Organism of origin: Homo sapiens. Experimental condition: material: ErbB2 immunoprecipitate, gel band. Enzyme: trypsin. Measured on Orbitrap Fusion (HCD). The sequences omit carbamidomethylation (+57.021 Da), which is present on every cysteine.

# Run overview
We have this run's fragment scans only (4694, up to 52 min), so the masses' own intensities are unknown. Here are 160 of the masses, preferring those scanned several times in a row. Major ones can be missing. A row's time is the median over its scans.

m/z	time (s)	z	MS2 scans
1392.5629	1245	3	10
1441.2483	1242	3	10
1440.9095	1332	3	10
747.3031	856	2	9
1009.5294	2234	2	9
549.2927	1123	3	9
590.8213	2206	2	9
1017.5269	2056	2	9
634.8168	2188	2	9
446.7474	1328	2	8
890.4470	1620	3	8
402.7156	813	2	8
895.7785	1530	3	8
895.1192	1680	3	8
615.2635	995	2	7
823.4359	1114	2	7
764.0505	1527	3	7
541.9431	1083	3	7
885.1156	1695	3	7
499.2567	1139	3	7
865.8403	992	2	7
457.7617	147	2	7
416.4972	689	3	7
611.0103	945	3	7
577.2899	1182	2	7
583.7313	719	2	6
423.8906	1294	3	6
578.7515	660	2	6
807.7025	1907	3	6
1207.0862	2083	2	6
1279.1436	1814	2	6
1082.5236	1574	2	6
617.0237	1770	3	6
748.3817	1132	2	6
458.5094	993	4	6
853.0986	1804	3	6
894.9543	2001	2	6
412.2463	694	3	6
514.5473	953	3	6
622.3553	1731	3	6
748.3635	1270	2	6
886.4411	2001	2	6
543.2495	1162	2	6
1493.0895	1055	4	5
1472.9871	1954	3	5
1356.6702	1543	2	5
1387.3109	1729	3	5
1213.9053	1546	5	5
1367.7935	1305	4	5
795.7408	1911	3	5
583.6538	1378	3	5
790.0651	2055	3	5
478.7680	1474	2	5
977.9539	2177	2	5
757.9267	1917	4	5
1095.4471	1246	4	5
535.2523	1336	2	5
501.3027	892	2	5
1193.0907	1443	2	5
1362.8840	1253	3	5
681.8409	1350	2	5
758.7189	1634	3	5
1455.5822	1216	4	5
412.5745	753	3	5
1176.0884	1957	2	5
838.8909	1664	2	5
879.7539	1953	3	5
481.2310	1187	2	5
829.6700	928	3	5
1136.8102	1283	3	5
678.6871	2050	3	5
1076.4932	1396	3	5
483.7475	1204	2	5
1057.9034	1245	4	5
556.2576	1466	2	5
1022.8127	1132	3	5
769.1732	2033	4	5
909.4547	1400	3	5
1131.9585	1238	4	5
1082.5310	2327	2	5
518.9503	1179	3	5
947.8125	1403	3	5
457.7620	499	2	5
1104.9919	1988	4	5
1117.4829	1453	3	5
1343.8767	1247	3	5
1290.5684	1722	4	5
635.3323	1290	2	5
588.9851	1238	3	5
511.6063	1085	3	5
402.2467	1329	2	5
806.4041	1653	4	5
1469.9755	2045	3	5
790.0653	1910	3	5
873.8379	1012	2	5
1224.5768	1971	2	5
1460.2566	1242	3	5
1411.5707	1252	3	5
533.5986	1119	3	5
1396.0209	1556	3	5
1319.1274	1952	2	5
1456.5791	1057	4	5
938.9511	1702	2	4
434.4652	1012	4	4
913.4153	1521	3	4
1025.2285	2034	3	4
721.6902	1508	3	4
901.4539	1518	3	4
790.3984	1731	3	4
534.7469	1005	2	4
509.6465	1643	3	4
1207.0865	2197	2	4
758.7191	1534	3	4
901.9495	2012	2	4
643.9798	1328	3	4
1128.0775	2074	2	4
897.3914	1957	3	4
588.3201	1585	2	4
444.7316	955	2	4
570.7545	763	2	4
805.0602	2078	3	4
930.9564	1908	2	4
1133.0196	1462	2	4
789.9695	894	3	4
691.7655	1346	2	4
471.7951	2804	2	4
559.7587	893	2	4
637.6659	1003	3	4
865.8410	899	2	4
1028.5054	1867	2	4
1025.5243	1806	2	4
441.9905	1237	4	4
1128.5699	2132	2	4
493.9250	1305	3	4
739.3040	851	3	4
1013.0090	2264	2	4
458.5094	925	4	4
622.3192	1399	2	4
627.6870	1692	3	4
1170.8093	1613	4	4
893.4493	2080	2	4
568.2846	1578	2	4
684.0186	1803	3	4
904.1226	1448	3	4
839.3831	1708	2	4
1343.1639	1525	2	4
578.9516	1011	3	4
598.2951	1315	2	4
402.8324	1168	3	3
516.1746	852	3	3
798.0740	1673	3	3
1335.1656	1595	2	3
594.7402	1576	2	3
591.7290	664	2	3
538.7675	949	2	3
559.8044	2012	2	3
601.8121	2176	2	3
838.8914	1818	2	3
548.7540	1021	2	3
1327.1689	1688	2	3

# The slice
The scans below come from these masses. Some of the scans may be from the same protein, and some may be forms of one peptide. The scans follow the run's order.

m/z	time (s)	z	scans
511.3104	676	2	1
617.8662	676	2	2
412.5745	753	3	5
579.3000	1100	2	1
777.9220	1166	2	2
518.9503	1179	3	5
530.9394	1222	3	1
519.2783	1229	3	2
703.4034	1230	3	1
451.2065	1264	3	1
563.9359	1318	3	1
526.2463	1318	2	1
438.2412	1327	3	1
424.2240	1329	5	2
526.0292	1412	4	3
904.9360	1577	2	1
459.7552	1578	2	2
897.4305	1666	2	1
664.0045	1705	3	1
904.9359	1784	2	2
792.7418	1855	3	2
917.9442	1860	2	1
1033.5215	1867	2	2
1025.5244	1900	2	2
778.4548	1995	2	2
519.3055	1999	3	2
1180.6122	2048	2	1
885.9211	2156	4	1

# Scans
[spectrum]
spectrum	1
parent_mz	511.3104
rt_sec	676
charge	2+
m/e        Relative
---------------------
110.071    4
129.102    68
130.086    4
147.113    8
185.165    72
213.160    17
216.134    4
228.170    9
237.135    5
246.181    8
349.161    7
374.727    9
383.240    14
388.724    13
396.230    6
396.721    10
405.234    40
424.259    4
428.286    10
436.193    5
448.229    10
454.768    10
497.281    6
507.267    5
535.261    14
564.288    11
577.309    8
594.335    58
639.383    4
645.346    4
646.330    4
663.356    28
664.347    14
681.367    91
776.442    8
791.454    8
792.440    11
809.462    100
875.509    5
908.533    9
Labelled peaks: 147.113 [y1], 246.181 [y2], 383.240 [y3], 497.281 [y4], 594.335 [y5], 681.367 [y6], 809.462 [y7], 405.234 [y7++], 908.533 [y8], 454.768 [y8++], 213.160 [b2], 428.286 [b4], 639.383 [b6], 776.442 [b7], 388.724 [b7++], 875.509 [b8], 129.102 [y1-H2O], 130.086 [y1-NH3], 228.170 [y2-H2O], 577.309 [y5-NH3], 663.356 [y6-H2O], 664.347 [y6-NH3], 791.454 [y7-H2O], 792.440 [y7-NH3], 396.230 [y7-H2O++], 396.721 [y7-NH3++], 185.165 [a2], 216.134 [int(KS)], 237.135 [int(HV)], 349.161 [int(PNH)], 436.193 [int(SPNH)], 448.229 [int(PNHV)], 110.071 [H immonium]
Candidate peptides:
* LVKSPNHVK | 0.99
From: Receptor tyrosine-protein kinase erbB-2 (ERBB2, P04626) (or a close relative)

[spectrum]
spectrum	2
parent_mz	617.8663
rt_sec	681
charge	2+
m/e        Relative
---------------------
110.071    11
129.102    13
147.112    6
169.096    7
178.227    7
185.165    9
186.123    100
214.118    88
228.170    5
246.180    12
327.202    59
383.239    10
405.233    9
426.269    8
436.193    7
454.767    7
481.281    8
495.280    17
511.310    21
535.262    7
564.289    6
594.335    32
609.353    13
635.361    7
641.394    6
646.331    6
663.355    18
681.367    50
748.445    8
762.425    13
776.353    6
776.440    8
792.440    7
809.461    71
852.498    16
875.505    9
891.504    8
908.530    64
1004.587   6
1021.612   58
Relative to scan 1, this peptide measures about 213.11 Da heavier. Shared peaks include scan 1's y2, y3, y5, y6, y7, y7++, y8 and y8++. Moved by the same mass, divided by the ion's charge: that scan's b2 to 426.269 (b4 here), b4 to 641.394 (b6 here), b6 to 852.498 (b8 here), b7++ to 495.280 (b9++ here).
Labelled peaks: 147.112 [y1], 246.180 [y2], 383.239 [y3], 594.335 [y5], 681.367 [y6], 809.461 [y7], 405.233 [y7++], 908.530 [y8], 454.767 [y8++], 1021.612 [y9], 511.310 [y9++], 214.118 [b2], 327.202 [b3], 426.269 [b4], 641.394 [b6], 852.498 [b8], 495.280 [b9++], 129.102 [y1-H2O], 228.170 [y2-H2O], 663.355 [y6-H2O], 792.440 [y7-NH3], 891.504 [y8-NH3], 1004.587 [y9-NH3], 186.123 [a2], 609.353 [p-NH3++], 436.193 [int(SPNH)], 110.071 [H immonium]
Candidate peptides:
* NVLVKSPNHVK | 0.99
From: Receptor tyrosine-protein kinase erbB-2 (ERBB2, P04626) (or a close relative)

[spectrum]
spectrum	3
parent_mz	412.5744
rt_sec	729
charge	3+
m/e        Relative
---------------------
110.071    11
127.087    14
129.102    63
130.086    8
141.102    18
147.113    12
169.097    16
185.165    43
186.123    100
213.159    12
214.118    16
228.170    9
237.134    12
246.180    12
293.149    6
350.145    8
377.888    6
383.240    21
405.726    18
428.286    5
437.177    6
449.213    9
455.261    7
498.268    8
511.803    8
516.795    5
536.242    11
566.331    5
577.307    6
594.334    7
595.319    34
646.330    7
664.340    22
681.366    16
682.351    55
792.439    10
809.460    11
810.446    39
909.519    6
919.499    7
Relative to scan 2, this peptide measures about 0.98 Da heavier. The peaks in common include that scan's b2, y1, y2 and y3. Moved by the same mass, divided by the ion's charge: that scan's y5 to 595.319, y6 to 682.351, y7 to 810.446, y7++ to 405.726, y8 to 909.519.
Labelled peaks: 147.113 [y1], 246.180 [y2], 383.240 [y3], 498.268 [y4], 595.319 [y5], 682.351 [y6], 810.446 [y7], 405.726 [y7++], 909.519 [y8], 455.261 [y8++], 511.803 [y9++], 214.118 [b2], 129.102 [y1-H2O], 130.086 [y1-NH3], 228.170 [y2-H2O], 664.340 [y6-H2O], 792.439 [y7-H2O], 186.123 [a2], 185.165 [int(VL-CO)], 213.159 [int(VL)], 237.134 [int(HV)], 350.145 [int(PN[Deamidated]H)], 428.286 [int(LVKS)], 437.177 [int(SPN[Deamidated]H)], 449.213 [int(PN[Deamidated]HV)], 110.071 [H immonium]
Candidate peptides:
* NVLVKSPN[Deamidated]HVK | 0.99
From: Receptor tyrosine-protein kinase erbB-2 (ERBB2, P04626) (or a close relative)

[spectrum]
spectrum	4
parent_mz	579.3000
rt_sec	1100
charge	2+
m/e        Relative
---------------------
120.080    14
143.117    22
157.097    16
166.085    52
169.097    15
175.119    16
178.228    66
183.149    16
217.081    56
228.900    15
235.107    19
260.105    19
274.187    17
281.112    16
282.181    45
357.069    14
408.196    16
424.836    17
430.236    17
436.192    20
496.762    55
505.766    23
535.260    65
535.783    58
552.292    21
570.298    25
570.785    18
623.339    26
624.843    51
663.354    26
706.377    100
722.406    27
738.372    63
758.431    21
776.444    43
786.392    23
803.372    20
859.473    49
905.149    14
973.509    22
Labelled peaks: 166.085 [y1], 281.112 [y2], 623.339 [y5], 722.406 [y6], 859.473 [y7], 430.236 [y7++], 973.509 [y8], 535.783 [y9++], 436.192 [b4], 535.260 [b5], 663.354 [b6], 776.444 [b7], 496.762 [b9++], 758.431 [b7-H2O], 157.097 [a2], 408.196 [a4], 570.298 [p-H2O++], 570.785 [p-NH3++], 217.081 [int(TD)], 120.080 [F immonium]
Candidate peptides:
* SPNHVKITDF | 0.99
From: Receptor tyrosine-protein kinase erbB-2 (ERBB2, P04626) (or a close relative)

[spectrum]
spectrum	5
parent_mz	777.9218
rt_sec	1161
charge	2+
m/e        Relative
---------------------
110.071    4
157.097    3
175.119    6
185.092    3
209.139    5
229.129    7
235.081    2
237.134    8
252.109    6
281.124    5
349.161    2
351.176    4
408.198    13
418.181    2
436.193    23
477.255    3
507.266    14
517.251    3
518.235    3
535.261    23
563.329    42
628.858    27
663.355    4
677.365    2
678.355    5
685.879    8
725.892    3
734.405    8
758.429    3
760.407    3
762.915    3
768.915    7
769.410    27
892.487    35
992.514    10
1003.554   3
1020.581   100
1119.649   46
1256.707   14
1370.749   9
Relative to scan 4, the neutral mass is about 397.24 Da heavier. Shared peaks include scan 4's b4, b5 and b6. Moved by the same mass: that scan's y1 to 563.329 (y5 here), y2 to 678.355 (y6 here), y5 to 1020.581 (y9 here), y6 to 1119.649 (y10 here), y7 to 1256.707 (y11 here).
Labelled peaks: 175.119 [y1], 563.329 [y5], 678.355 [y6], 892.487 [y8], 1020.581 [y9], 1119.649 [y10], 1256.707 [y11], 628.858 [y11++], 1370.749 [y12], 685.879 [y12++], 734.405 [y13++], 185.092 [b2], 436.193 [b4], 535.261 [b5], 663.355 [b6], 992.514 [b9], 229.129 [y2-NH3], 1003.554 [y9-NH3], 677.365 [y12-NH3++], 725.892 [y13-NH3++], 281.124 [b3-H2O], 418.181 [b4-H2O], 517.251 [b5-H2O], 518.235 [b5-NH3], 758.429 [b7-H2O], 157.097 [a2], 408.198 [a4], 507.266 [a5], 768.915 [p-H2O++], 769.410 [p-NH3++], 209.139 [int(HV-CO)], 237.134 [int(HV)], 252.109 [int(NH)], 349.161 [int(PNH)], 351.176 [int(NHV)], 110.071 [H immonium]
Candidate peptides:
* SPNHVKITDFGLAR | 0.99
From: Receptor tyrosine-protein kinase erbB-2 (ERBB2, P04626) (or a close relative)

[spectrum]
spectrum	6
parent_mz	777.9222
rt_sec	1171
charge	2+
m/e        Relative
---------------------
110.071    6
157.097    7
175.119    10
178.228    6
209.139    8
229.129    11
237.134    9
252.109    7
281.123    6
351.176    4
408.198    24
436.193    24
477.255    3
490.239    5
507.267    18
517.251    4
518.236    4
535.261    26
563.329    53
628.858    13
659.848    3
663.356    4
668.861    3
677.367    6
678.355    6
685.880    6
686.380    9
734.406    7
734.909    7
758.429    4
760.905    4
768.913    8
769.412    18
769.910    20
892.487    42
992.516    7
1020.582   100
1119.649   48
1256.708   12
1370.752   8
The same precursor as scan 5 and at about the same time. The peaks in common include that scan's y8, y9, y10, y11, y11++, y12, y12++ and y13++.
Labelled peaks: 175.119 [y1], 563.329 [y5], 678.355 [y6], 892.487 [y8], 1020.582 [y9], 1119.649 [y10], 1256.708 [y11], 628.858 [y11++], 1370.752 [y12], 685.880 [y12++], 734.406 [y13++], 436.193 [b4], 535.261 [b5], 663.356 [b6], 992.516 [b9], 229.129 [y2-NH3], 677.367 [y12-NH3++], 281.123 [b3-H2O], 517.251 [b5-H2O], 518.236 [b5-NH3], 758.429 [b7-H2O], 157.097 [a2], 408.198 [a4], 507.267 [a5], 768.913 [p-H2O++], 769.412 [p-NH3++], 209.139 [int(HV-CO)], 237.134 [int(HV)], 252.109 [int(NH)], 351.176 [int(NHV)], 110.071 [H immonium], 686.380 [y12++ isotope], 734.909 [y13++ isotope], 769.910 [p-NH3++ isotope]
Candidate peptides:
* SPNHVKITDFGLAR | 0.99
From: Receptor tyrosine-protein kinase erbB-2 (ERBB2, P04626) (or a close relative)

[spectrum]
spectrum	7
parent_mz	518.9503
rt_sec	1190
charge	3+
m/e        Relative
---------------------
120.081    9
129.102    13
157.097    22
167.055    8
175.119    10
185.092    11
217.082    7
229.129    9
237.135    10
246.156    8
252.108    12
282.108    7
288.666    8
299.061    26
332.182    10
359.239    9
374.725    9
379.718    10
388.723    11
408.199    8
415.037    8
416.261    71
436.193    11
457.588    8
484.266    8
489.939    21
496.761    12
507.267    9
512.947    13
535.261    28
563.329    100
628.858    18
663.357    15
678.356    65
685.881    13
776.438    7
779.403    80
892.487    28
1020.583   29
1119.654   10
Same neutral mass as scan 5, at another charge and at about the same time. Recurring here: that scan's y1, y5, y6, y8, y9, y10, y11++ and y12++.
Labelled peaks: 175.119 [y1], 246.156 [y2], 359.239 [y3], 416.261 [y4], 563.329 [y5], 678.356 [y6], 779.403 [y7], 892.487 [y8], 1020.583 [y9], 1119.654 [y10], 628.858 [y11++], 685.881 [y12++], 457.588 [y12+++], 489.939 [y13+++], 185.092 [b2], 436.193 [b4], 535.261 [b5], 663.357 [b6], 332.182 [b6++], 776.438 [b7], 388.723 [b7++], 496.761 [b9++], 229.129 [y2-NH3], 282.108 [b3-NH3], 379.718 [b7-H2O++], 157.097 [a2], 408.199 [a4], 507.267 [a5], 512.947 [p-H2O+++], 217.082 [int(TD)], 237.135 [int(HV)], 252.108 [int(NH)], 120.081 [F immonium]
Candidate peptides:
* SPNHVKITDFGLAR | 0.99
From: Receptor tyrosine-protein kinase erbB-2 (ERBB2, P04626) (or a close relative)

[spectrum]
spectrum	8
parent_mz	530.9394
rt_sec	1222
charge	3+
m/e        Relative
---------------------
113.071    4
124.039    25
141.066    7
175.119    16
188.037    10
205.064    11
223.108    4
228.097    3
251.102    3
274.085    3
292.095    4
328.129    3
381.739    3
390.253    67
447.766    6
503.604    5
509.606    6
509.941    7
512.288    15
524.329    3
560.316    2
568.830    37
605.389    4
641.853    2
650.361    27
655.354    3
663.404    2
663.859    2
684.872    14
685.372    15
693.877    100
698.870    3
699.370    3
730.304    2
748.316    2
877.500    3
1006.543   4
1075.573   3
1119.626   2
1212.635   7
Labelled peaks: 175.119 [y1], 524.329 [y4], 390.253 [y6++], 447.766 [y7++], 512.288 [y8++], 568.830 [y9++], 650.361 [y10++], 693.877 [y11++], 205.064 [b2], 292.095 [b3], 663.404 [y5-NH3], 381.739 [y6-NH3++], 877.500 [y7-NH3], 1006.543 [y8-NH3], 1119.626 [y9-NH3], 560.316 [y9-NH3++], 641.853 [y10-NH3++], 684.872 [y11-H2O++], 141.066 [b2-CH4SO], 228.097 [b3-CH4SO], 274.085 [b3-H2O], 748.316 [b7-CH4SO], 509.606 [p-CH4SO+++], 223.108 [int(SY-CO)], 251.102 [int(SY)], 509.941 [p-CH4SO+++ isotope], 685.372 [y11-H2O++ isotope]
Candidate peptides:
* GM[Oxidation]SYLEDVRLVHR | 0.99
From: Receptor tyrosine-protein kinase erbB-2 (ERBB2, P04626)

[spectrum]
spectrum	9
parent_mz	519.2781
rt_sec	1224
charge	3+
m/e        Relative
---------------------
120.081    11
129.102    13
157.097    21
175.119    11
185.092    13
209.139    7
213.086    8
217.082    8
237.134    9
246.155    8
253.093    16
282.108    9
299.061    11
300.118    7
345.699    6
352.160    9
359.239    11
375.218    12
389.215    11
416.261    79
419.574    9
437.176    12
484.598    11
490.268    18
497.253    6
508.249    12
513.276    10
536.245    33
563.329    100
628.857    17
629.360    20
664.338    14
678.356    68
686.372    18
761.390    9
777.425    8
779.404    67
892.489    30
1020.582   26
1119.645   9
Against scan 6, the neutral mass is about 0.98 Da heavier. Recurring here: that scan's y1, y5, y6, y8, y9, y10 and y11++. Moved by the same mass, divided by the ion's charge: that scan's b4 to 437.176, b5 to 536.245, b6 to 664.338, y12++ to 686.372.
Labelled peaks: 175.119 [y1], 246.155 [y2], 359.239 [y3], 416.261 [y4], 563.329 [y5], 678.356 [y6], 779.404 [y7], 892.489 [y8], 1020.582 [y9], 1119.645 [y10], 628.857 [y11++], 419.574 [y11+++], 686.372 [y12++], 490.268 [y13+++], 185.092 [b2], 300.118 [b3], 437.176 [b4], 536.245 [b5], 664.338 [b6], 777.425 [b7], 389.215 [b7++], 497.253 [b9++], 761.390 [y7-H2O], 282.108 [b3-H2O], 157.097 [a2], 508.249 [a5], 513.276 [p-H2O+++], 209.139 [int(HV-CO)], 213.086 [int(PN[Deamidated])], 217.082 [int(TD)], 237.134 [int(HV)], 253.093 [int(N[Deamidated]H)], 352.160 [int(N[Deamidated]HV)], 120.081 [F immonium], 629.360 [y11++ isotope]
Candidate peptides:
* SPN[Deamidated]HVKITDFGLAR | 0.99
From: Receptor tyrosine-protein kinase erbB-2 (ERBB2, P04626) (or a close relative)

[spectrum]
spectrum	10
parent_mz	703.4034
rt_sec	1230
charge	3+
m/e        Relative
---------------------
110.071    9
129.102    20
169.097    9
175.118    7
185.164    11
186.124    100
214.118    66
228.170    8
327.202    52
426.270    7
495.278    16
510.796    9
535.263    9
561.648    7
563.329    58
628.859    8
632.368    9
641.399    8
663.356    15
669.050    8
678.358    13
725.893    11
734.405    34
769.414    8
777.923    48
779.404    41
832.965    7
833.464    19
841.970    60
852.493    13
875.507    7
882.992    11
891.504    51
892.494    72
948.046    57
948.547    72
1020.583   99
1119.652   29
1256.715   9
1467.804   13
Relative to scan 6, this peptide measures about 553.36 Da heavier. Shared peaks include that scan's y5, y6, y8, y9, y10, y11, y11++ and y13++.
Labelled peaks: 175.118 [y1], 563.329 [y5], 678.358 [y6], 779.404 [y7], 892.494 [y8], 1020.583 [y9], 510.796 [y9++], 1119.652 [y10], 1256.715 [y11], 628.859 [y11++], 1467.804 [y13], 734.405 [y13++], 777.923 [y14++], 841.970 [y15++], 891.504 [y16++], 948.046 [y17++], 632.368 [y17+++], 214.118 [b2], 327.202 [b3], 426.270 [b4], 641.399 [b6], 852.493 [b8], 495.278 [b9++], 725.893 [y13-NH3++], 769.414 [y14-NH3++], 832.965 [y15-H2O++], 833.464 [y15-NH3++], 882.992 [y16-NH3++], 186.124 [a2], 228.170 [int(VK)], 110.071 [H immonium], 948.547 [y17++ isotope]
Candidate peptides:
* NVLVKSPNHVKITDFGLAR | 0.99
From: Receptor tyrosine-protein kinase erbB-2 (ERBB2, P04626) (or a close relative)

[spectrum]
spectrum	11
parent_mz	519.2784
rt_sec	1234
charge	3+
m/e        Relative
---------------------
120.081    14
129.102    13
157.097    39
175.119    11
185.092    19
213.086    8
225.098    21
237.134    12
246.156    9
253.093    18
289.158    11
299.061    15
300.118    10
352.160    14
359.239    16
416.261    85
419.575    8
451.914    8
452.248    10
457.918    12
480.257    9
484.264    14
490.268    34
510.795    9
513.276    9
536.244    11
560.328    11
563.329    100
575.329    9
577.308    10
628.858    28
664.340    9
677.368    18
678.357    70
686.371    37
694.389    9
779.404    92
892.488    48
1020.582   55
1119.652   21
The same precursor as scan 9 and at about the same time. Recurring here: that scan's y7, y8, y9, y10, y11++, y11+++, y12++ and y13+++.
Labelled peaks: 175.119 [y1], 246.156 [y2], 359.239 [y3], 416.261 [y4], 563.329 [y5], 678.357 [y6], 779.404 [y7], 892.488 [y8], 1020.582 [y9], 510.795 [y9++], 1119.652 [y10], 560.328 [y10++], 628.858 [y11++], 419.575 [y11+++], 686.371 [y12++], 457.918 [y12+++], 490.268 [y13+++], 185.092 [b2], 300.118 [b3], 536.244 [b5], 664.340 [b6], 677.368 [y12-H2O++], 157.097 [a2], 513.276 [p-H2O+++], 213.086 [int(PN[Deamidated])], 225.098 [int(N[Deamidated]H-CO)], 237.134 [int(HV)], 253.093 [int(N[Deamidated]H)], 352.160 [int(N[Deamidated]HV)], 480.257 [int(N[Deamidated]HVK)], 577.308 [int(PN[Deamidated]HVK)], 120.081 [F immonium]
Candidate peptides:
* SPN[Deamidated]HVKITDFGLAR | 0.99
From: Receptor tyrosine-protein kinase erbB-2 (ERBB2, P04626) (or a close relative)

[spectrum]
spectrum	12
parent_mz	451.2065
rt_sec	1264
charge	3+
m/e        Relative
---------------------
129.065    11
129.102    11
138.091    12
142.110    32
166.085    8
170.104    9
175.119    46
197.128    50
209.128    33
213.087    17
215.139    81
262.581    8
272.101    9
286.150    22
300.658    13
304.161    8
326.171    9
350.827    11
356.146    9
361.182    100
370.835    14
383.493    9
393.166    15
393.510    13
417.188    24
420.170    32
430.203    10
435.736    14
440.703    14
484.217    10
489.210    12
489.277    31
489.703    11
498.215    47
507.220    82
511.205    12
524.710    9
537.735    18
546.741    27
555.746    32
Labelled peaks: 175.119 [y1], 304.161 [y2], 361.182 [y3], 489.277 [y4], 286.150 [y2-H2O], 546.741 [y9-NH3++], 215.139 [a2], 326.171 [int(IPD)]
Candidate peptides:
* EIPDLLEKGER with an iron(III) ion in place of three protons (+52.911 Da) (unlocalised) | 0.35
* anything else | 0.65
From: Receptor tyrosine-protein kinase erbB-2 (ERBB2, P04626) (or a close relative), if the peptide is right

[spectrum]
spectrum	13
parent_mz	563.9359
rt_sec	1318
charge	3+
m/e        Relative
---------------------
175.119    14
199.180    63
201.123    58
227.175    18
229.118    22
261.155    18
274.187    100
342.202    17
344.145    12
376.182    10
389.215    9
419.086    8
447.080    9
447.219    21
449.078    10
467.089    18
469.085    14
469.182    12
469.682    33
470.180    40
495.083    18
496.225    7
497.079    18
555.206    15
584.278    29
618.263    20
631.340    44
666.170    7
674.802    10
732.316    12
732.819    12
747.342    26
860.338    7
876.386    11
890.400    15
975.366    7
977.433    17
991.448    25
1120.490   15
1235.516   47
Labelled peaks: 261.155 [y3], 376.182 [y4], 447.219 [y5], 584.278 [y6], 747.342 [y7], 890.400 [y8], 991.448 [y9], 496.225 [y9++], 1120.490 [y10], 1235.516 [y11], 618.263 [y11++], 674.802 [y12++], 732.316 [y13++], 227.175 [b2], 342.202 [b3], 199.180 [a2], 201.123 [int(LD-CO)], 229.118 [int(LD)], 344.145 [int(DID)], 732.819 [y13++ isotope]
Candidate peptides:
* LLDIDETE[Methyl]YHADGGK | 0.85
* anything else | 0.15
From: Receptor tyrosine-protein kinase erbB-2 (ERBB2, P04626)

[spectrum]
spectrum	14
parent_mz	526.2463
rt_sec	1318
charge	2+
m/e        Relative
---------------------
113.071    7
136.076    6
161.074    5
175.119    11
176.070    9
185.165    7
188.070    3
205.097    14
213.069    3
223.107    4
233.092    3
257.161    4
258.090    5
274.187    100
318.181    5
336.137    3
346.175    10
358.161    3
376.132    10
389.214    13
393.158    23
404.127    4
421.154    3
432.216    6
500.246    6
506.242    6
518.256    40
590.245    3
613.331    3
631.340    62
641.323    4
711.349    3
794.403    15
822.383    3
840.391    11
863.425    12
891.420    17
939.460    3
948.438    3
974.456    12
Labelled peaks: 175.119 [y1], 274.187 [y2], 389.214 [y3], 518.256 [y4], 631.340 [y5], 794.403 [y6], 863.425 [y7], 432.216 [y7++], 258.090 [b3], 421.154 [b4], 257.161 [y2-NH3], 500.246 [y4-H2O], 613.331 [y5-H2O], 161.074 [a2], 393.158 [a4], 205.097 [int(S[Dehydrated]Y-CO)], 233.092 [int(S[Dehydrated]Y)], 346.175 [int(S[Dehydrated]YL)], 358.161 [int(LED)], 136.076 [Y immonium]
Candidate peptides:
* GMS[Dehydrated]YLEDVR | 0.90
From: Receptor tyrosine-protein kinase erbB-2 (ERBB2, P04626)

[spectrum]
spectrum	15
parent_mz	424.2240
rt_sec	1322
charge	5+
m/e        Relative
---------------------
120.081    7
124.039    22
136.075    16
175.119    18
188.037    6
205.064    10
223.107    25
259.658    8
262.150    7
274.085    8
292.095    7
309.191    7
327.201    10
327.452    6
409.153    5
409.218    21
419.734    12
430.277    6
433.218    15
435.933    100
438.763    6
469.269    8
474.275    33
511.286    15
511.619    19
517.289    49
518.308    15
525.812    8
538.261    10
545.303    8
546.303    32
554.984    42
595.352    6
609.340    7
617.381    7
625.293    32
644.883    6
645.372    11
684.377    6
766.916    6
Relative to scan 8, this peptide measures about 526.29 Da heavier. Recurring here: scan 8's b2, b3 and y1.
Labelled peaks: 175.119 [y1], 430.277 [y4], 545.303 [y5], 419.734 [y7++], 469.269 [y8++], 525.812 [y9++], 435.933 [y11+++], 474.275 [y12+++], 517.289 [y13+++], 554.984 [y14+++], 609.340 [y15+++], 205.064 [b2], 292.095 [b3], 684.377 [y6-NH3], 595.352 [y10-NH3++], 644.883 [y11-NH3++], 766.916 [y13-NH3++], 274.085 [b3-H2O], 136.075 [Y immonium]
Candidate peptides:
* GM[Oxidation]SYLEDVRLVHRDLAAR | 0.99
From: Receptor tyrosine-protein kinase erbB-2 (ERBB2, P04626)

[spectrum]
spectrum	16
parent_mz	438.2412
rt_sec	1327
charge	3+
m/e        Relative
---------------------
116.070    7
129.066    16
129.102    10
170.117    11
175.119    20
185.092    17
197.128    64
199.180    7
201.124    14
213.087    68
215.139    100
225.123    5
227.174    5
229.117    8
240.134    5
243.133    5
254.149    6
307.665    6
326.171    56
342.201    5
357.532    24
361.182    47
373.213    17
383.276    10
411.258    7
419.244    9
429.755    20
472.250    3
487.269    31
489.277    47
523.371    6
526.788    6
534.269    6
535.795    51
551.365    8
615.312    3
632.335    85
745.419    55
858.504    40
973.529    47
Labelled peaks: 175.119 [y1], 361.182 [y3], 489.277 [y4], 632.335 [y5], 745.419 [y6], 373.213 [y6++], 858.504 [y7], 429.755 [y7++], 973.529 [y8], 487.269 [y8++], 535.795 [y9++], 357.532 [y9+++], 243.133 [b2], 472.250 [y4-NH3], 615.312 [y5-NH3], 307.665 [y5-H2O++], 526.788 [y9-H2O++], 225.123 [b2-H2O], 215.139 [a2], 185.092 [int(PD-CO)], 199.180 [int(LL-CO)], 201.124 [int(DL-CO)], 213.087 [int(PD)], 227.174 [int(LL)], 229.117 [int(DL)], 326.171 [int(IPD)], 342.201 [int(DLL)]
Candidate peptides:
* EIPDLLE[Methyl]KGER | 0.90
From: Receptor tyrosine-protein kinase erbB-2 (ERBB2, P04626) (or a close relative)

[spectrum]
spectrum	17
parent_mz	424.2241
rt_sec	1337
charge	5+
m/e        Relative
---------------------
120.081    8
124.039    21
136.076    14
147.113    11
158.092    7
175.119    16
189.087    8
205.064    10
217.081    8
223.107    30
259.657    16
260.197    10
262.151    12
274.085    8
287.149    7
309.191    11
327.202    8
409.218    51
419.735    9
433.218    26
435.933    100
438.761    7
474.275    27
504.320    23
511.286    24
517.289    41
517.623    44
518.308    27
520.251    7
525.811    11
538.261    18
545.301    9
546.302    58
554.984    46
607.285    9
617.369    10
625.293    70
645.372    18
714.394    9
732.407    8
The same precursor as scan 15 and at about the same time. Shared peaks include scan 15's y1, y5, y7++, y9++, y11+++, y12+++, y13+++ and y14+++.
Labelled peaks: 175.119 [y1], 545.301 [y5], 419.735 [y7++], 525.811 [y9++], 435.933 [y11+++], 474.275 [y12+++], 517.289 [y13+++], 554.984 [y14+++], 205.064 [b2], 158.092 [y1-NH3], 274.085 [b3-H2O], 136.076 [Y immonium], 517.623 [y13+++ isotope]
Candidate peptides:
* GM[Oxidation]SYLEDVRLVHRDLAAR | 0.99
From: Receptor tyrosine-protein kinase erbB-2 (ERBB2, P04626)

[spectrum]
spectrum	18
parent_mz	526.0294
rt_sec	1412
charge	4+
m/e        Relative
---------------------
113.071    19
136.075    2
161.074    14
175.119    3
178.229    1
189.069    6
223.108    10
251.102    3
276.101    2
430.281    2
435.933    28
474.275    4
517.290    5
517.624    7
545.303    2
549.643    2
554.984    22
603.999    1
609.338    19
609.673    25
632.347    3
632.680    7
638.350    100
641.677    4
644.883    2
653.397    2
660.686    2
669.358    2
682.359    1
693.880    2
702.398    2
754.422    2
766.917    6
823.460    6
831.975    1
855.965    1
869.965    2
Compared with scan 15, the neutral mass is about 16.00 Da lighter. The peaks in common include scan 15's y1, y4, y5, y11+++, y12+++, y13+++, y14+++ and y15+++. Shifted by that mass: scan 15's b2 to 189.069, b3 to 276.101.
Labelled peaks: 175.119 [y1], 430.281 [y4], 545.303 [y5], 653.397 [y11++], 435.933 [y11+++], 474.275 [y12+++], 517.290 [y13+++], 831.975 [y14++], 554.984 [y14+++], 609.338 [y15+++], 638.350 [y16+++], 189.069 [b2], 276.101 [b3], 644.883 [y11-NH3++], 702.398 [y12-NH3++], 766.917 [y13-NH3++], 823.460 [y14-NH3++], 161.074 [a2], 223.108 [int(SY-CO)], 251.102 [int(SY)], 136.075 [Y immonium], 517.624 [y13+++ isotope], 609.673 [y15+++ isotope]
Candidate peptides:
* GMSYLEDVRLVHRDLAAR | 0.99
From: Receptor tyrosine-protein kinase erbB-2 (ERBB2, P04626)

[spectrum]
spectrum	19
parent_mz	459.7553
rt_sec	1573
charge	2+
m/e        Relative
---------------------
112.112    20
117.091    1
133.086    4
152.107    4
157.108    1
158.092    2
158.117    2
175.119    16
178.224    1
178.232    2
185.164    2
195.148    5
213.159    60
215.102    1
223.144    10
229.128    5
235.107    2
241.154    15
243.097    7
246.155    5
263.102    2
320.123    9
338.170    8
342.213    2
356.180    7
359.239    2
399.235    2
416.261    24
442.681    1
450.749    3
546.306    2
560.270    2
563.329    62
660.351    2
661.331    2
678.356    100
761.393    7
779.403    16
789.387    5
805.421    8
Relative to scan 5, the neutral mass is about 636.33 Da lighter. The peaks in common include that scan's y1, y5 and y6. Moved by the same mass: scan 5's b9 to 356.180 (b3 here).
Labelled peaks: 175.119 [y1], 246.155 [y2], 359.239 [y3], 416.261 [y4], 563.329 [y5], 678.356 [y6], 779.403 [y7], 241.154 [b2], 356.180 [b3], 560.270 [b5], 157.108 [y1-H2O], 158.092 [y1-NH3], 229.128 [y2-NH3], 342.213 [y3-NH3], 399.235 [y4-NH3], 546.306 [y5-NH3], 660.351 [y6-H2O], 661.331 [y6-NH3], 761.393 [y7-H2O], 223.144 [b2-H2O], 338.170 [b3-H2O], 112.112 [a1], 213.159 [a2], 450.749 [p-H2O++], 235.107 [int(DF-CO)], 263.102 [int(DF)], 320.123 [int(DFG)]
Candidate peptides:
* [Delta:H(2)C(2)]-ITDFGLAR | 0.80
* anything else | 0.20
From: Receptor tyrosine-protein kinase erbB-2 (ERBB2, P04626) (or a close relative), if the peptide is right

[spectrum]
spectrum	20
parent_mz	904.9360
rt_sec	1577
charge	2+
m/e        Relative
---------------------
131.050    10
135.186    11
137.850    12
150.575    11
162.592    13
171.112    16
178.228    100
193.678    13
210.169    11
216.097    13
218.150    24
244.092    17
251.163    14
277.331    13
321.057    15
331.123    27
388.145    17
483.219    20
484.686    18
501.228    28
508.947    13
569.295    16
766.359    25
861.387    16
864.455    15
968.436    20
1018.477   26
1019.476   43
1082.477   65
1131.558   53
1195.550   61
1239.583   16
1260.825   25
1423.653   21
Labelled peaks: 218.150 [y2], 766.359 [y6], 968.436 [y7], 1082.477 [y8], 1195.550 [y9], 1423.653 [y11], 171.112 [b2], 501.228 [b5], 1018.477 [y8-CH4SO], 1131.558 [y9-CH4SO], 483.219 [b5-H2O], 331.123 [int(SQD)], 388.145 [int(GSQD)]
Candidate peptides:
* LGSQDLLNW[Oxidation]CM[Oxidation]QIAK | 0.90
From: Receptor tyrosine-protein kinase erbB-2 (ERBB2, P04626)

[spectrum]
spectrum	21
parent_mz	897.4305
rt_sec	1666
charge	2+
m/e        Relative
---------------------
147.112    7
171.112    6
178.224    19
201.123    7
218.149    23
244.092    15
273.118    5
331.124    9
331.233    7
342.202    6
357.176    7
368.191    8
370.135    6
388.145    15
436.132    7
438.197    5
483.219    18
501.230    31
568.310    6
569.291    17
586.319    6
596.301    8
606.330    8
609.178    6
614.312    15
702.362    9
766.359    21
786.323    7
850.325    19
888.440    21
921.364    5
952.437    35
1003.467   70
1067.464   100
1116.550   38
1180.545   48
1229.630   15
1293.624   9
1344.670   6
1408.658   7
Against scan 20, this peptide measures about 15.01 Da lighter. Shared peaks include that scan's b2, b5, y2 and y6. Moved by the same mass: scan 20's y8 to 1067.464, y9 to 1180.545, y11 to 1408.658.
Labelled peaks: 147.112 [y1], 218.149 [y2], 331.233 [y3], 606.330 [y5], 766.359 [y6], 952.437 [y7], 1067.464 [y8], 1180.545 [y9], 1293.624 [y10], 1408.658 [y11], 171.112 [b2], 501.230 [b5], 614.312 [b6], 201.123 [y2-NH3], 702.362 [y6-CH4SO], 888.440 [y7-CH4SO], 1003.467 [y8-CH4SO], 1116.550 [y9-CH4SO], 1229.630 [y10-CH4SO], 368.191 [b4-H2O], 483.219 [b5-H2O], 596.301 [b6-H2O], 586.319 [a6], 244.092 [int(QD)], 273.118 [int(GSQ)], 331.124 [int(SQD)], 342.202 [int(DLL)], 357.176 [int(QDL)], 388.145 [int(GSQD)], 436.132 [int(CM[Oxidation]Q)], 609.178 [int(N[Deamidated]WCM[Oxidation])]
Candidate peptides:
* LGSQDLLN[Deamidated]WCM[Oxidation]QIAK | 0.99
From: Receptor tyrosine-protein kinase erbB-2 (ERBB2, P04626)

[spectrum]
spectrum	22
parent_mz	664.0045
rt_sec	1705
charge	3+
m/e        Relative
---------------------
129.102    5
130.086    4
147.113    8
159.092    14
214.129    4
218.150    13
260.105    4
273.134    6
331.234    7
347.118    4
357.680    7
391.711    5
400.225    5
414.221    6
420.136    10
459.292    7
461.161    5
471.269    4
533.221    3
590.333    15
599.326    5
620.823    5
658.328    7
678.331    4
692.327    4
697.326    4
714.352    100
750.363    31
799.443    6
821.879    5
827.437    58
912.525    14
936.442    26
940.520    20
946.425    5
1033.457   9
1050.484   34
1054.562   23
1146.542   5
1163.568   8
Compared with scan 21, the neutral mass is about 196.15 Da heavier. Recurring here: that scan's y1, y2 and y3.
Labelled peaks: 147.113 [y1], 218.150 [y2], 331.234 [y3], 459.292 [y4], 590.333 [y5], 750.363 [y6], 936.442 [y7], 1050.484 [y8], 1163.568 [y9], 214.129 [b2], 471.269 [b5], 599.326 [b6], 714.352 [b7], 357.680 [b7++], 827.437 [b8], 414.221 [b8++], 940.520 [b9], 1054.562 [b10], 620.823 [b11++], 129.102 [y1-H2O], 130.086 [y1-NH3], 1033.457 [y8-NH3], 1146.542 [y9-NH3], 697.326 [b7-NH3], 692.327 [b12-NH3++], 821.879 [b14-NH3++], 799.443 [a8], 912.525 [a9], 658.328 [p-NH3+++], 260.105 [int(MQ)], 347.118 [int(WC)], 420.136 [int(CMQ)], 461.161 [int(NWC)], 533.221 [int(CMQI)], 159.092 [W immonium]
Candidate peptides:
* GRLGSQDLLNWCMQIAK | 0.99
From: Receptor tyrosine-protein kinase erbB-2 (ERBB2, P04626)

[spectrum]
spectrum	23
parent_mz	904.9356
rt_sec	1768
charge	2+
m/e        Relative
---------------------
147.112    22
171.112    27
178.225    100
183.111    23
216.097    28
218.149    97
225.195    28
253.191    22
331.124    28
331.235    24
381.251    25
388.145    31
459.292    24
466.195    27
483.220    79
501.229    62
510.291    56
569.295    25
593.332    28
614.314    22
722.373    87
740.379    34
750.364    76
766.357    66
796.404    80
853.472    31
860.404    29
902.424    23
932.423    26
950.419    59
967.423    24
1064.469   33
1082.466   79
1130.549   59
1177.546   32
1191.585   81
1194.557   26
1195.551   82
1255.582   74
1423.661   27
Same precursor as scan 20, but 3 min later. A modification may sit on another residue here, which would move the fragments between the two sites. The peaks in common include scan 20's b2, b5, y2, y8, y9 and y11.
Labelled peaks: 147.112 [y1], 218.149 [y2], 331.235 [y3], 459.292 [y4], 750.364 [y6], 1082.466 [y8], 1195.551 [y9], 1423.661 [y11], 171.112 [b2], 501.229 [b5], 614.314 [b6], 483.220 [b5-H2O], 331.124 [int(SQD)], 388.145 [int(GSQD)]
Candidate peptides:
* LGSQDLLNW[Dioxidation]CMQIAK | 0.85
* anything else | 0.15
From: Receptor tyrosine-protein kinase erbB-2 (ERBB2, P04626)

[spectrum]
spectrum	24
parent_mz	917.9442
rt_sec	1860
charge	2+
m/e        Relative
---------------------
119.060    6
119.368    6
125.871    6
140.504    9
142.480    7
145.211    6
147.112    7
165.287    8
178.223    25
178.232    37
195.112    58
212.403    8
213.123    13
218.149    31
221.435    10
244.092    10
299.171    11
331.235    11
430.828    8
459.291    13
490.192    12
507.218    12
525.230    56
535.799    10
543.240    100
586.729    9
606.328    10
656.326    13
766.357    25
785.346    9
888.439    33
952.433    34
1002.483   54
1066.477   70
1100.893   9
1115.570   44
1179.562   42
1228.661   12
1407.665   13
Relative to scan 21, this peptide measures about 41.03 Da heavier. Recurring here: scan 21's y1, y2, y3, y5, y6 and y7.
Labelled peaks: 147.112 [y1], 218.149 [y2], 331.235 [y3], 459.291 [y4], 606.328 [y5], 766.357 [y6], 952.433 [y7], 1066.477 [y8], 1179.562 [y9], 1407.665 [y11], 213.123 [b2], 543.240 [b5], 656.326 [b6], 888.439 [y7-CH4SO], 1002.483 [y8-CH4SO], 1115.570 [y9-CH4SO], 195.112 [b2-H2O], 525.230 [b5-H2O], 244.092 [int(QD)]
Candidate peptides:
* [Acetyl]-LGSQDLLNWCM[Oxidation]QIAK | 0.85
* anything else | 0.15
From: Receptor tyrosine-protein kinase erbB-2 (ERBB2, P04626)

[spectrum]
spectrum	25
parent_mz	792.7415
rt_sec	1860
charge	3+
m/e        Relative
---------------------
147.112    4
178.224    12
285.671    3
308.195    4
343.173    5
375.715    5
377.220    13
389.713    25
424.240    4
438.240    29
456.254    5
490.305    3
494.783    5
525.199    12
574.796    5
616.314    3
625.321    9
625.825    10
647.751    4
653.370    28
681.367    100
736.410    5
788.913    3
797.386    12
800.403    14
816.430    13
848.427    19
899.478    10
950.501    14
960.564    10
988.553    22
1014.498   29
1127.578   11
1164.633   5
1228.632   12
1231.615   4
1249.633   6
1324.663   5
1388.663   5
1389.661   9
Labelled peaks: 147.112 [y1], 377.220 [y3], 490.305 [y4], 800.403 [y6], 899.478 [y7], 1014.498 [y8], 1127.578 [y9], 1228.632 [y10], 1388.663 [y11], 848.427 [y14++], 343.173 [b3], 456.254 [b4], 681.367 [b6], 389.713 [b7++], 438.240 [b8++], 988.553 [b9], 494.783 [b9++], 574.796 [b10++], 1249.633 [b11], 625.321 [b11++], 788.913 [b14++], 736.410 [y6-CH4SO], 950.501 [y8-CH4SO], 1164.633 [y10-CH4SO], 1324.663 [y11-CH4SO], 816.430 [y14-CH4SO++], 1231.615 [b11-H2O], 616.314 [b11-H2O++], 653.370 [a6], 960.564 [a9], 308.195 [int(PPI)], 525.199 [int(DVYM[Oxidation])], 625.825 [b11++ isotope]
Candidate peptides:
* GERLPQPPICTIDVYM[Oxidation]IMVK | 0.98
From: Receptor tyrosine-protein kinase erbB-2 (ERBB2, P04626) (or a close relative)

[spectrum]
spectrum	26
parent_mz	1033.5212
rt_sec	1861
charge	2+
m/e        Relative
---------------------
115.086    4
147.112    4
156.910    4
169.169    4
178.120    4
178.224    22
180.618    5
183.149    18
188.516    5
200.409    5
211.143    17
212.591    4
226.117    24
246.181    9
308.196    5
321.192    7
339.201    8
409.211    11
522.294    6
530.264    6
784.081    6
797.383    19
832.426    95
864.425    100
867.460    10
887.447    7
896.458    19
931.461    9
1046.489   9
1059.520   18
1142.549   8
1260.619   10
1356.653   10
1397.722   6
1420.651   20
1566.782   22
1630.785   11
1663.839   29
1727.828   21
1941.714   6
Labelled peaks: 147.112 [y1], 246.181 [y2], 409.211 [y3], 522.294 [y4], 931.461 [y7], 1046.489 [y8], 1260.619 [y10], 1420.651 [y11], 1630.785 [y13], 1727.828 [y14], 864.425 [y14++], 211.143 [b2], 339.201 [b3], 1397.722 [b12], 867.460 [y7-CH4SO], 1142.549 [y9-NH3], 1356.653 [y11-CH4SO], 1566.782 [y13-CH4SO], 1663.839 [y14-CH4SO], 832.426 [y14-CH4SO++], 321.192 [b3-H2O], 183.149 [a2], 226.117 [int(PQ)], 308.196 [int(PPI)]
Candidate peptides:
* LPQPPICTIDVYM[Oxidation]IM[Dioxidation]VK | 0.90
From: Receptor tyrosine-protein kinase erbB-2 (ERBB2, P04626) (or a close relative)

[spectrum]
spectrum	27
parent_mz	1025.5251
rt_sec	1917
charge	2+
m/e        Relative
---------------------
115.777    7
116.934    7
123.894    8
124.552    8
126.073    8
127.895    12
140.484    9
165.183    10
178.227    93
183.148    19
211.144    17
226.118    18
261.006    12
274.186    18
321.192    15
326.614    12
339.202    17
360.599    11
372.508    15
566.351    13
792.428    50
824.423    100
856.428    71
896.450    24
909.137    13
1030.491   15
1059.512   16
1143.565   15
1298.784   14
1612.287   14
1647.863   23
Labelled peaks: 1030.491 [y8], 1143.565 [y9], 856.428 [y14++], 211.144 [b2], 339.202 [b3], 321.192 [b3-H2O], 183.148 [a2]
Candidate peptides:
* LPQPPICTIDVYM[Dioxidation]IMVK | 0.20
* LPQPPICTIDVYMIM[Dioxidation]VK | 0.20
* anything else | 0.60
Localization is not certain.
From: Receptor tyrosine-protein kinase erbB-2 (ERBB2, P04626) (or a close relative), if the peptide is right

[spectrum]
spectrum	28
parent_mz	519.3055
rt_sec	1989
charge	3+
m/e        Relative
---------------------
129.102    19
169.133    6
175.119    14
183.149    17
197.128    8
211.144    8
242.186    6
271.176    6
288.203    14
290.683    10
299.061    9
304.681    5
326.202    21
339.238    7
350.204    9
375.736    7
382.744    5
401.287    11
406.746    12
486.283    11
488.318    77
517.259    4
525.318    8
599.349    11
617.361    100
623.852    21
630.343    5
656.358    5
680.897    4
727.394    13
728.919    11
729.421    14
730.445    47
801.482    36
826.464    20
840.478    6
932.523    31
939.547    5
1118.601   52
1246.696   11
Labelled peaks: 175.119 [y1], 288.203 [y2], 401.287 [y3], 488.318 [y4], 617.361 [y5], 730.445 [y6], 801.482 [y7], 932.523 [y8], 1118.601 [y9], 1246.696 [y10], 623.852 [y10++], 728.919 [y12++], 486.283 [y12+++], 197.128 [b2], 826.464 [b7], 939.547 [b8], 271.176 [y2-NH3], 599.349 [y5-H2O], 211.144 [b4-NH3++], 169.133 [a2], 242.186 [int(IK)], 339.238 [int(PIK)], 517.259 [int(KWMA)], 525.318 [int(PIKW)], 656.358 [int(PIKWM)], 727.394 [int(PIKWMA)], 729.421 [y12++ isotope]
Candidate peptides:
* VPIKWMALESILR | 0.99
From: Receptor tyrosine-protein kinase erbB-2 (ERBB2, P04626)

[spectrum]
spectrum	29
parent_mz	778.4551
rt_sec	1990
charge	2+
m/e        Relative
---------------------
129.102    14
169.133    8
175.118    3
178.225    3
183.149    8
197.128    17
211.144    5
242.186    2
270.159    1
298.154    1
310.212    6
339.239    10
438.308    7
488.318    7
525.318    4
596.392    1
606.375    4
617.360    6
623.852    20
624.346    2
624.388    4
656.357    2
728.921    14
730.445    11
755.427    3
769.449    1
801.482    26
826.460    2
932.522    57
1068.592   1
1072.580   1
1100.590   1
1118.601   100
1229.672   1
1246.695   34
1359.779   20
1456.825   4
Same neutral mass as scan 28, at another charge and at about the same time. Recurring here: that scan's y5, y6, y7, y8, y9, y10, y10++ and y12++.
Labelled peaks: 175.118 [y1], 488.318 [y4], 617.360 [y5], 730.445 [y6], 801.482 [y7], 932.522 [y8], 1118.601 [y9], 1246.695 [y10], 623.852 [y10++], 1359.779 [y11], 1456.825 [y12], 728.921 [y12++], 197.128 [b2], 310.212 [b3], 438.308 [b4], 624.388 [b5], 755.427 [b6], 826.460 [b7], 1068.592 [b9], 1100.590 [y9-H2O], 1229.672 [y10-NH3], 606.375 [b5-H2O], 169.133 [a2], 596.392 [a5], 769.449 [p-H2O++], 183.149 [int(PI-CO)], 211.144 [int(PI)], 242.186 [int(IK)], 339.239 [int(PIK)], 525.318 [int(PIKW)], 656.357 [int(PIKWM)]
Candidate peptides:
* VPIKWMALESILR | 0.99
From: Receptor tyrosine-protein kinase erbB-2 (ERBB2, P04626)

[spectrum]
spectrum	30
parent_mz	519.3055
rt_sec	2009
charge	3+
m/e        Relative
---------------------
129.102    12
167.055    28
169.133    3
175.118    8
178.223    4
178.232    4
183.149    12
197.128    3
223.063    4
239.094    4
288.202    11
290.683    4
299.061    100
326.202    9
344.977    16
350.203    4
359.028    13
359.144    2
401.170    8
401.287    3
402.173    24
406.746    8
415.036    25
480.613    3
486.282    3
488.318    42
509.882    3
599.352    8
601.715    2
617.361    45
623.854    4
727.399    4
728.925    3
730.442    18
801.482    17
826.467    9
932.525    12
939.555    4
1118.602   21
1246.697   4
Same precursor as scan 28 and at about the same time. Recurring here: scan 28's y6, y7, y8, y9, y10, y10++, y12++ and y12+++.
Labelled peaks: 175.118 [y1], 288.202 [y2], 401.287 [y3], 488.318 [y4], 617.361 [y5], 730.442 [y6], 801.482 [y7], 932.525 [y8], 1118.602 [y9], 1246.697 [y10], 623.854 [y10++], 728.925 [y12++], 486.282 [y12+++], 197.128 [b2], 826.467 [b7], 939.555 [b8], 599.352 [y5-H2O], 169.133 [a2], 727.399 [int(PIKWMA)]
Candidate peptides:
* VPIKWMALESILR | 0.99
From: Receptor tyrosine-protein kinase erbB-2 (ERBB2, P04626)

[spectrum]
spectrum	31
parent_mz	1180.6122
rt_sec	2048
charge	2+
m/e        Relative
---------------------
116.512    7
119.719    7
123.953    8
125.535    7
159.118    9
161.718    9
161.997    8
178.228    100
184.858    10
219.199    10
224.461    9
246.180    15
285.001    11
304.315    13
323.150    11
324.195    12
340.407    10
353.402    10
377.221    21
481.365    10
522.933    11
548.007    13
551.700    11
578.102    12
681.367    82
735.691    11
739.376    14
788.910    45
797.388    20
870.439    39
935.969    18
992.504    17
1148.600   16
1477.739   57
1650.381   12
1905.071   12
Compared with scan 25, the neutral mass is about 15.99 Da lighter. Shared peaks include that scan's b6, b14++ and y3.
Labelled peaks: 246.180 [y2], 377.221 [y3], 681.367 [b6], 1477.739 [b13], 739.376 [b13++], 788.910 [b14++], 870.439 [b15++], 935.969 [b16++], 992.504 [b17++]
Candidate peptides:
* GERLPQPPICTIDVYMIMVK | 0.90
From: Receptor tyrosine-protein kinase erbB-2 (ERBB2, P04626) (or a close relative)

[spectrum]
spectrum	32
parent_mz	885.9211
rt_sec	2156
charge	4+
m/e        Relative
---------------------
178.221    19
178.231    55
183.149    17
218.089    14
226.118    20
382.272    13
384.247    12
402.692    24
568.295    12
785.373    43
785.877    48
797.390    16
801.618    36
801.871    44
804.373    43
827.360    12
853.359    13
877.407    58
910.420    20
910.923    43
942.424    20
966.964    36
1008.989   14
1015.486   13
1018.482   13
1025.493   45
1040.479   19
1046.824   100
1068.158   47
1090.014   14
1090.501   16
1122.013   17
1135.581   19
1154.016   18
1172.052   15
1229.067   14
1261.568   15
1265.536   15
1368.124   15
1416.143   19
Labelled peaks: 804.373 [y6], 402.692 [y6++], 827.360 [y12++], 942.424 [y14++], 1154.016 [y17++], 1368.124 [y21++], 1068.158 [y25+++], 1135.581 [b10], 1090.501 [b26+++], 910.420 [y14-CH4SO++], 1122.013 [y17-CH4SO++], 183.149 [a2], 910.923 [y14-CH4SO++ isotope]
Candidate peptides:
* LPQPPICTIDVYM[Oxidation]IMVKCWM[Oxidation]IDSECRPR | 0.75
* LPQPPICTIDVYM[Oxidation]IM[Oxidation]VKCWMIDSECRPR | 0.05
* LPQPPICTIDVYMIM[Oxidation]VKCWM[Oxidation]IDSECRPR | 0.05
Localization is not certain.
From: Receptor tyrosine-protein kinase erbB-2 (ERBB2, P04626)

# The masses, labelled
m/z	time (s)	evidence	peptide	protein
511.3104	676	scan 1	LVKSPNHVK	ERBB2 (or a close relative)
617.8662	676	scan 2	NVLVKSPNHVK	ERBB2 (or a close relative)
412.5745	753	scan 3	NVLVKSPN[Deamidated]HVK	ERBB2 (or a close relative)
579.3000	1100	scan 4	SPNHVKITDF	ERBB2 (or a close relative)
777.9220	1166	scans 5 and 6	SPNHVKITDFGLAR	ERBB2 (or a close relative)
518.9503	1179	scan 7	SPNHVKITDFGLAR	ERBB2 (or a close relative)
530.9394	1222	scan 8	GM[Oxidation]SYLEDVRLVHR	ERBB2
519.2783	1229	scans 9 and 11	SPN[Deamidated]HVKITDFGLAR	ERBB2 (or a close relative)
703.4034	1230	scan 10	NVLVKSPNHVKITDFGLAR	ERBB2 (or a close relative)
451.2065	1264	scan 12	EIPDLLEKGER with an iron(III) ion in place of three protons (+52.911 Da) (unlocalised) (only a guess)	ERBB2 (or a close relative), if the peptide is right
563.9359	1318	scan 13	LLDIDETE[Methyl]YHADGGK	ERBB2
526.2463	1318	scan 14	GMS[Dehydrated]YLEDVR	ERBB2
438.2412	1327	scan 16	EIPDLLE[Methyl]KGER	ERBB2 (or a close relative)
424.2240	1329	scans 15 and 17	GM[Oxidation]SYLEDVRLVHRDLAAR	ERBB2
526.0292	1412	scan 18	GMSYLEDVRLVHRDLAAR	ERBB2
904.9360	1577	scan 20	LGSQDLLNW[Oxidation]CM[Oxidation]QIAK	ERBB2
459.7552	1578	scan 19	[Delta:H(2)C(2)]-ITDFGLAR (uncertain)	ERBB2 (or a close relative), if the peptide is right
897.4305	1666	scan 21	LGSQDLLN[Deamidated]WCM[Oxidation]QIAK	ERBB2
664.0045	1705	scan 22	GRLGSQDLLNWCMQIAK	ERBB2
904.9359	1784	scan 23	LGSQDLLNW[Dioxidation]CMQIAK	ERBB2
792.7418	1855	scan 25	GERLPQPPICTIDVYM[Oxidation]IMVK	ERBB2 (or a close relative)
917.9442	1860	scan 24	[Acetyl]-LGSQDLLNWCM[Oxidation]QIAK	ERBB2
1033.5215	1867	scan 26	LPQPPICTIDVYM[Oxidation]IM[Dioxidation]VK	ERBB2 (or a close relative)
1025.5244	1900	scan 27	LPQPPICTIDVYM[Dioxidation]IMVK (only a guess)	ERBB2 (or a close relative), if the peptide is right
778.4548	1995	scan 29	VPIKWMALESILR	ERBB2
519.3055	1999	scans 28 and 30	VPIKWMALESILR	ERBB2
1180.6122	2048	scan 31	GERLPQPPICTIDVYMIMVK	ERBB2 (or a close relative)
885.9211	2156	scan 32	LPQPPICTIDVYM[Oxidation]IMVKCWM[Oxidation]IDSECRPR (site uncertain)	ERBB2

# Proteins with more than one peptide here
- Scans 1, 2, 3, 4, 5, 6, 7, 8, 9, 10, 11, 13, 14, 15, 16, 17, 18, 20, 21, 22, 23, 24, 25, 26, 28, 29, 30, 31 and 32: 16 peptides of Receptor tyrosine-protein kinase erbB-2 (ERBB2, P04626). These scans cover residues 815-896 and 930-968 of its 1255 residues. 8 of the peptides could also come from a close relative. Scans 12, 19 and 27 may belong here too.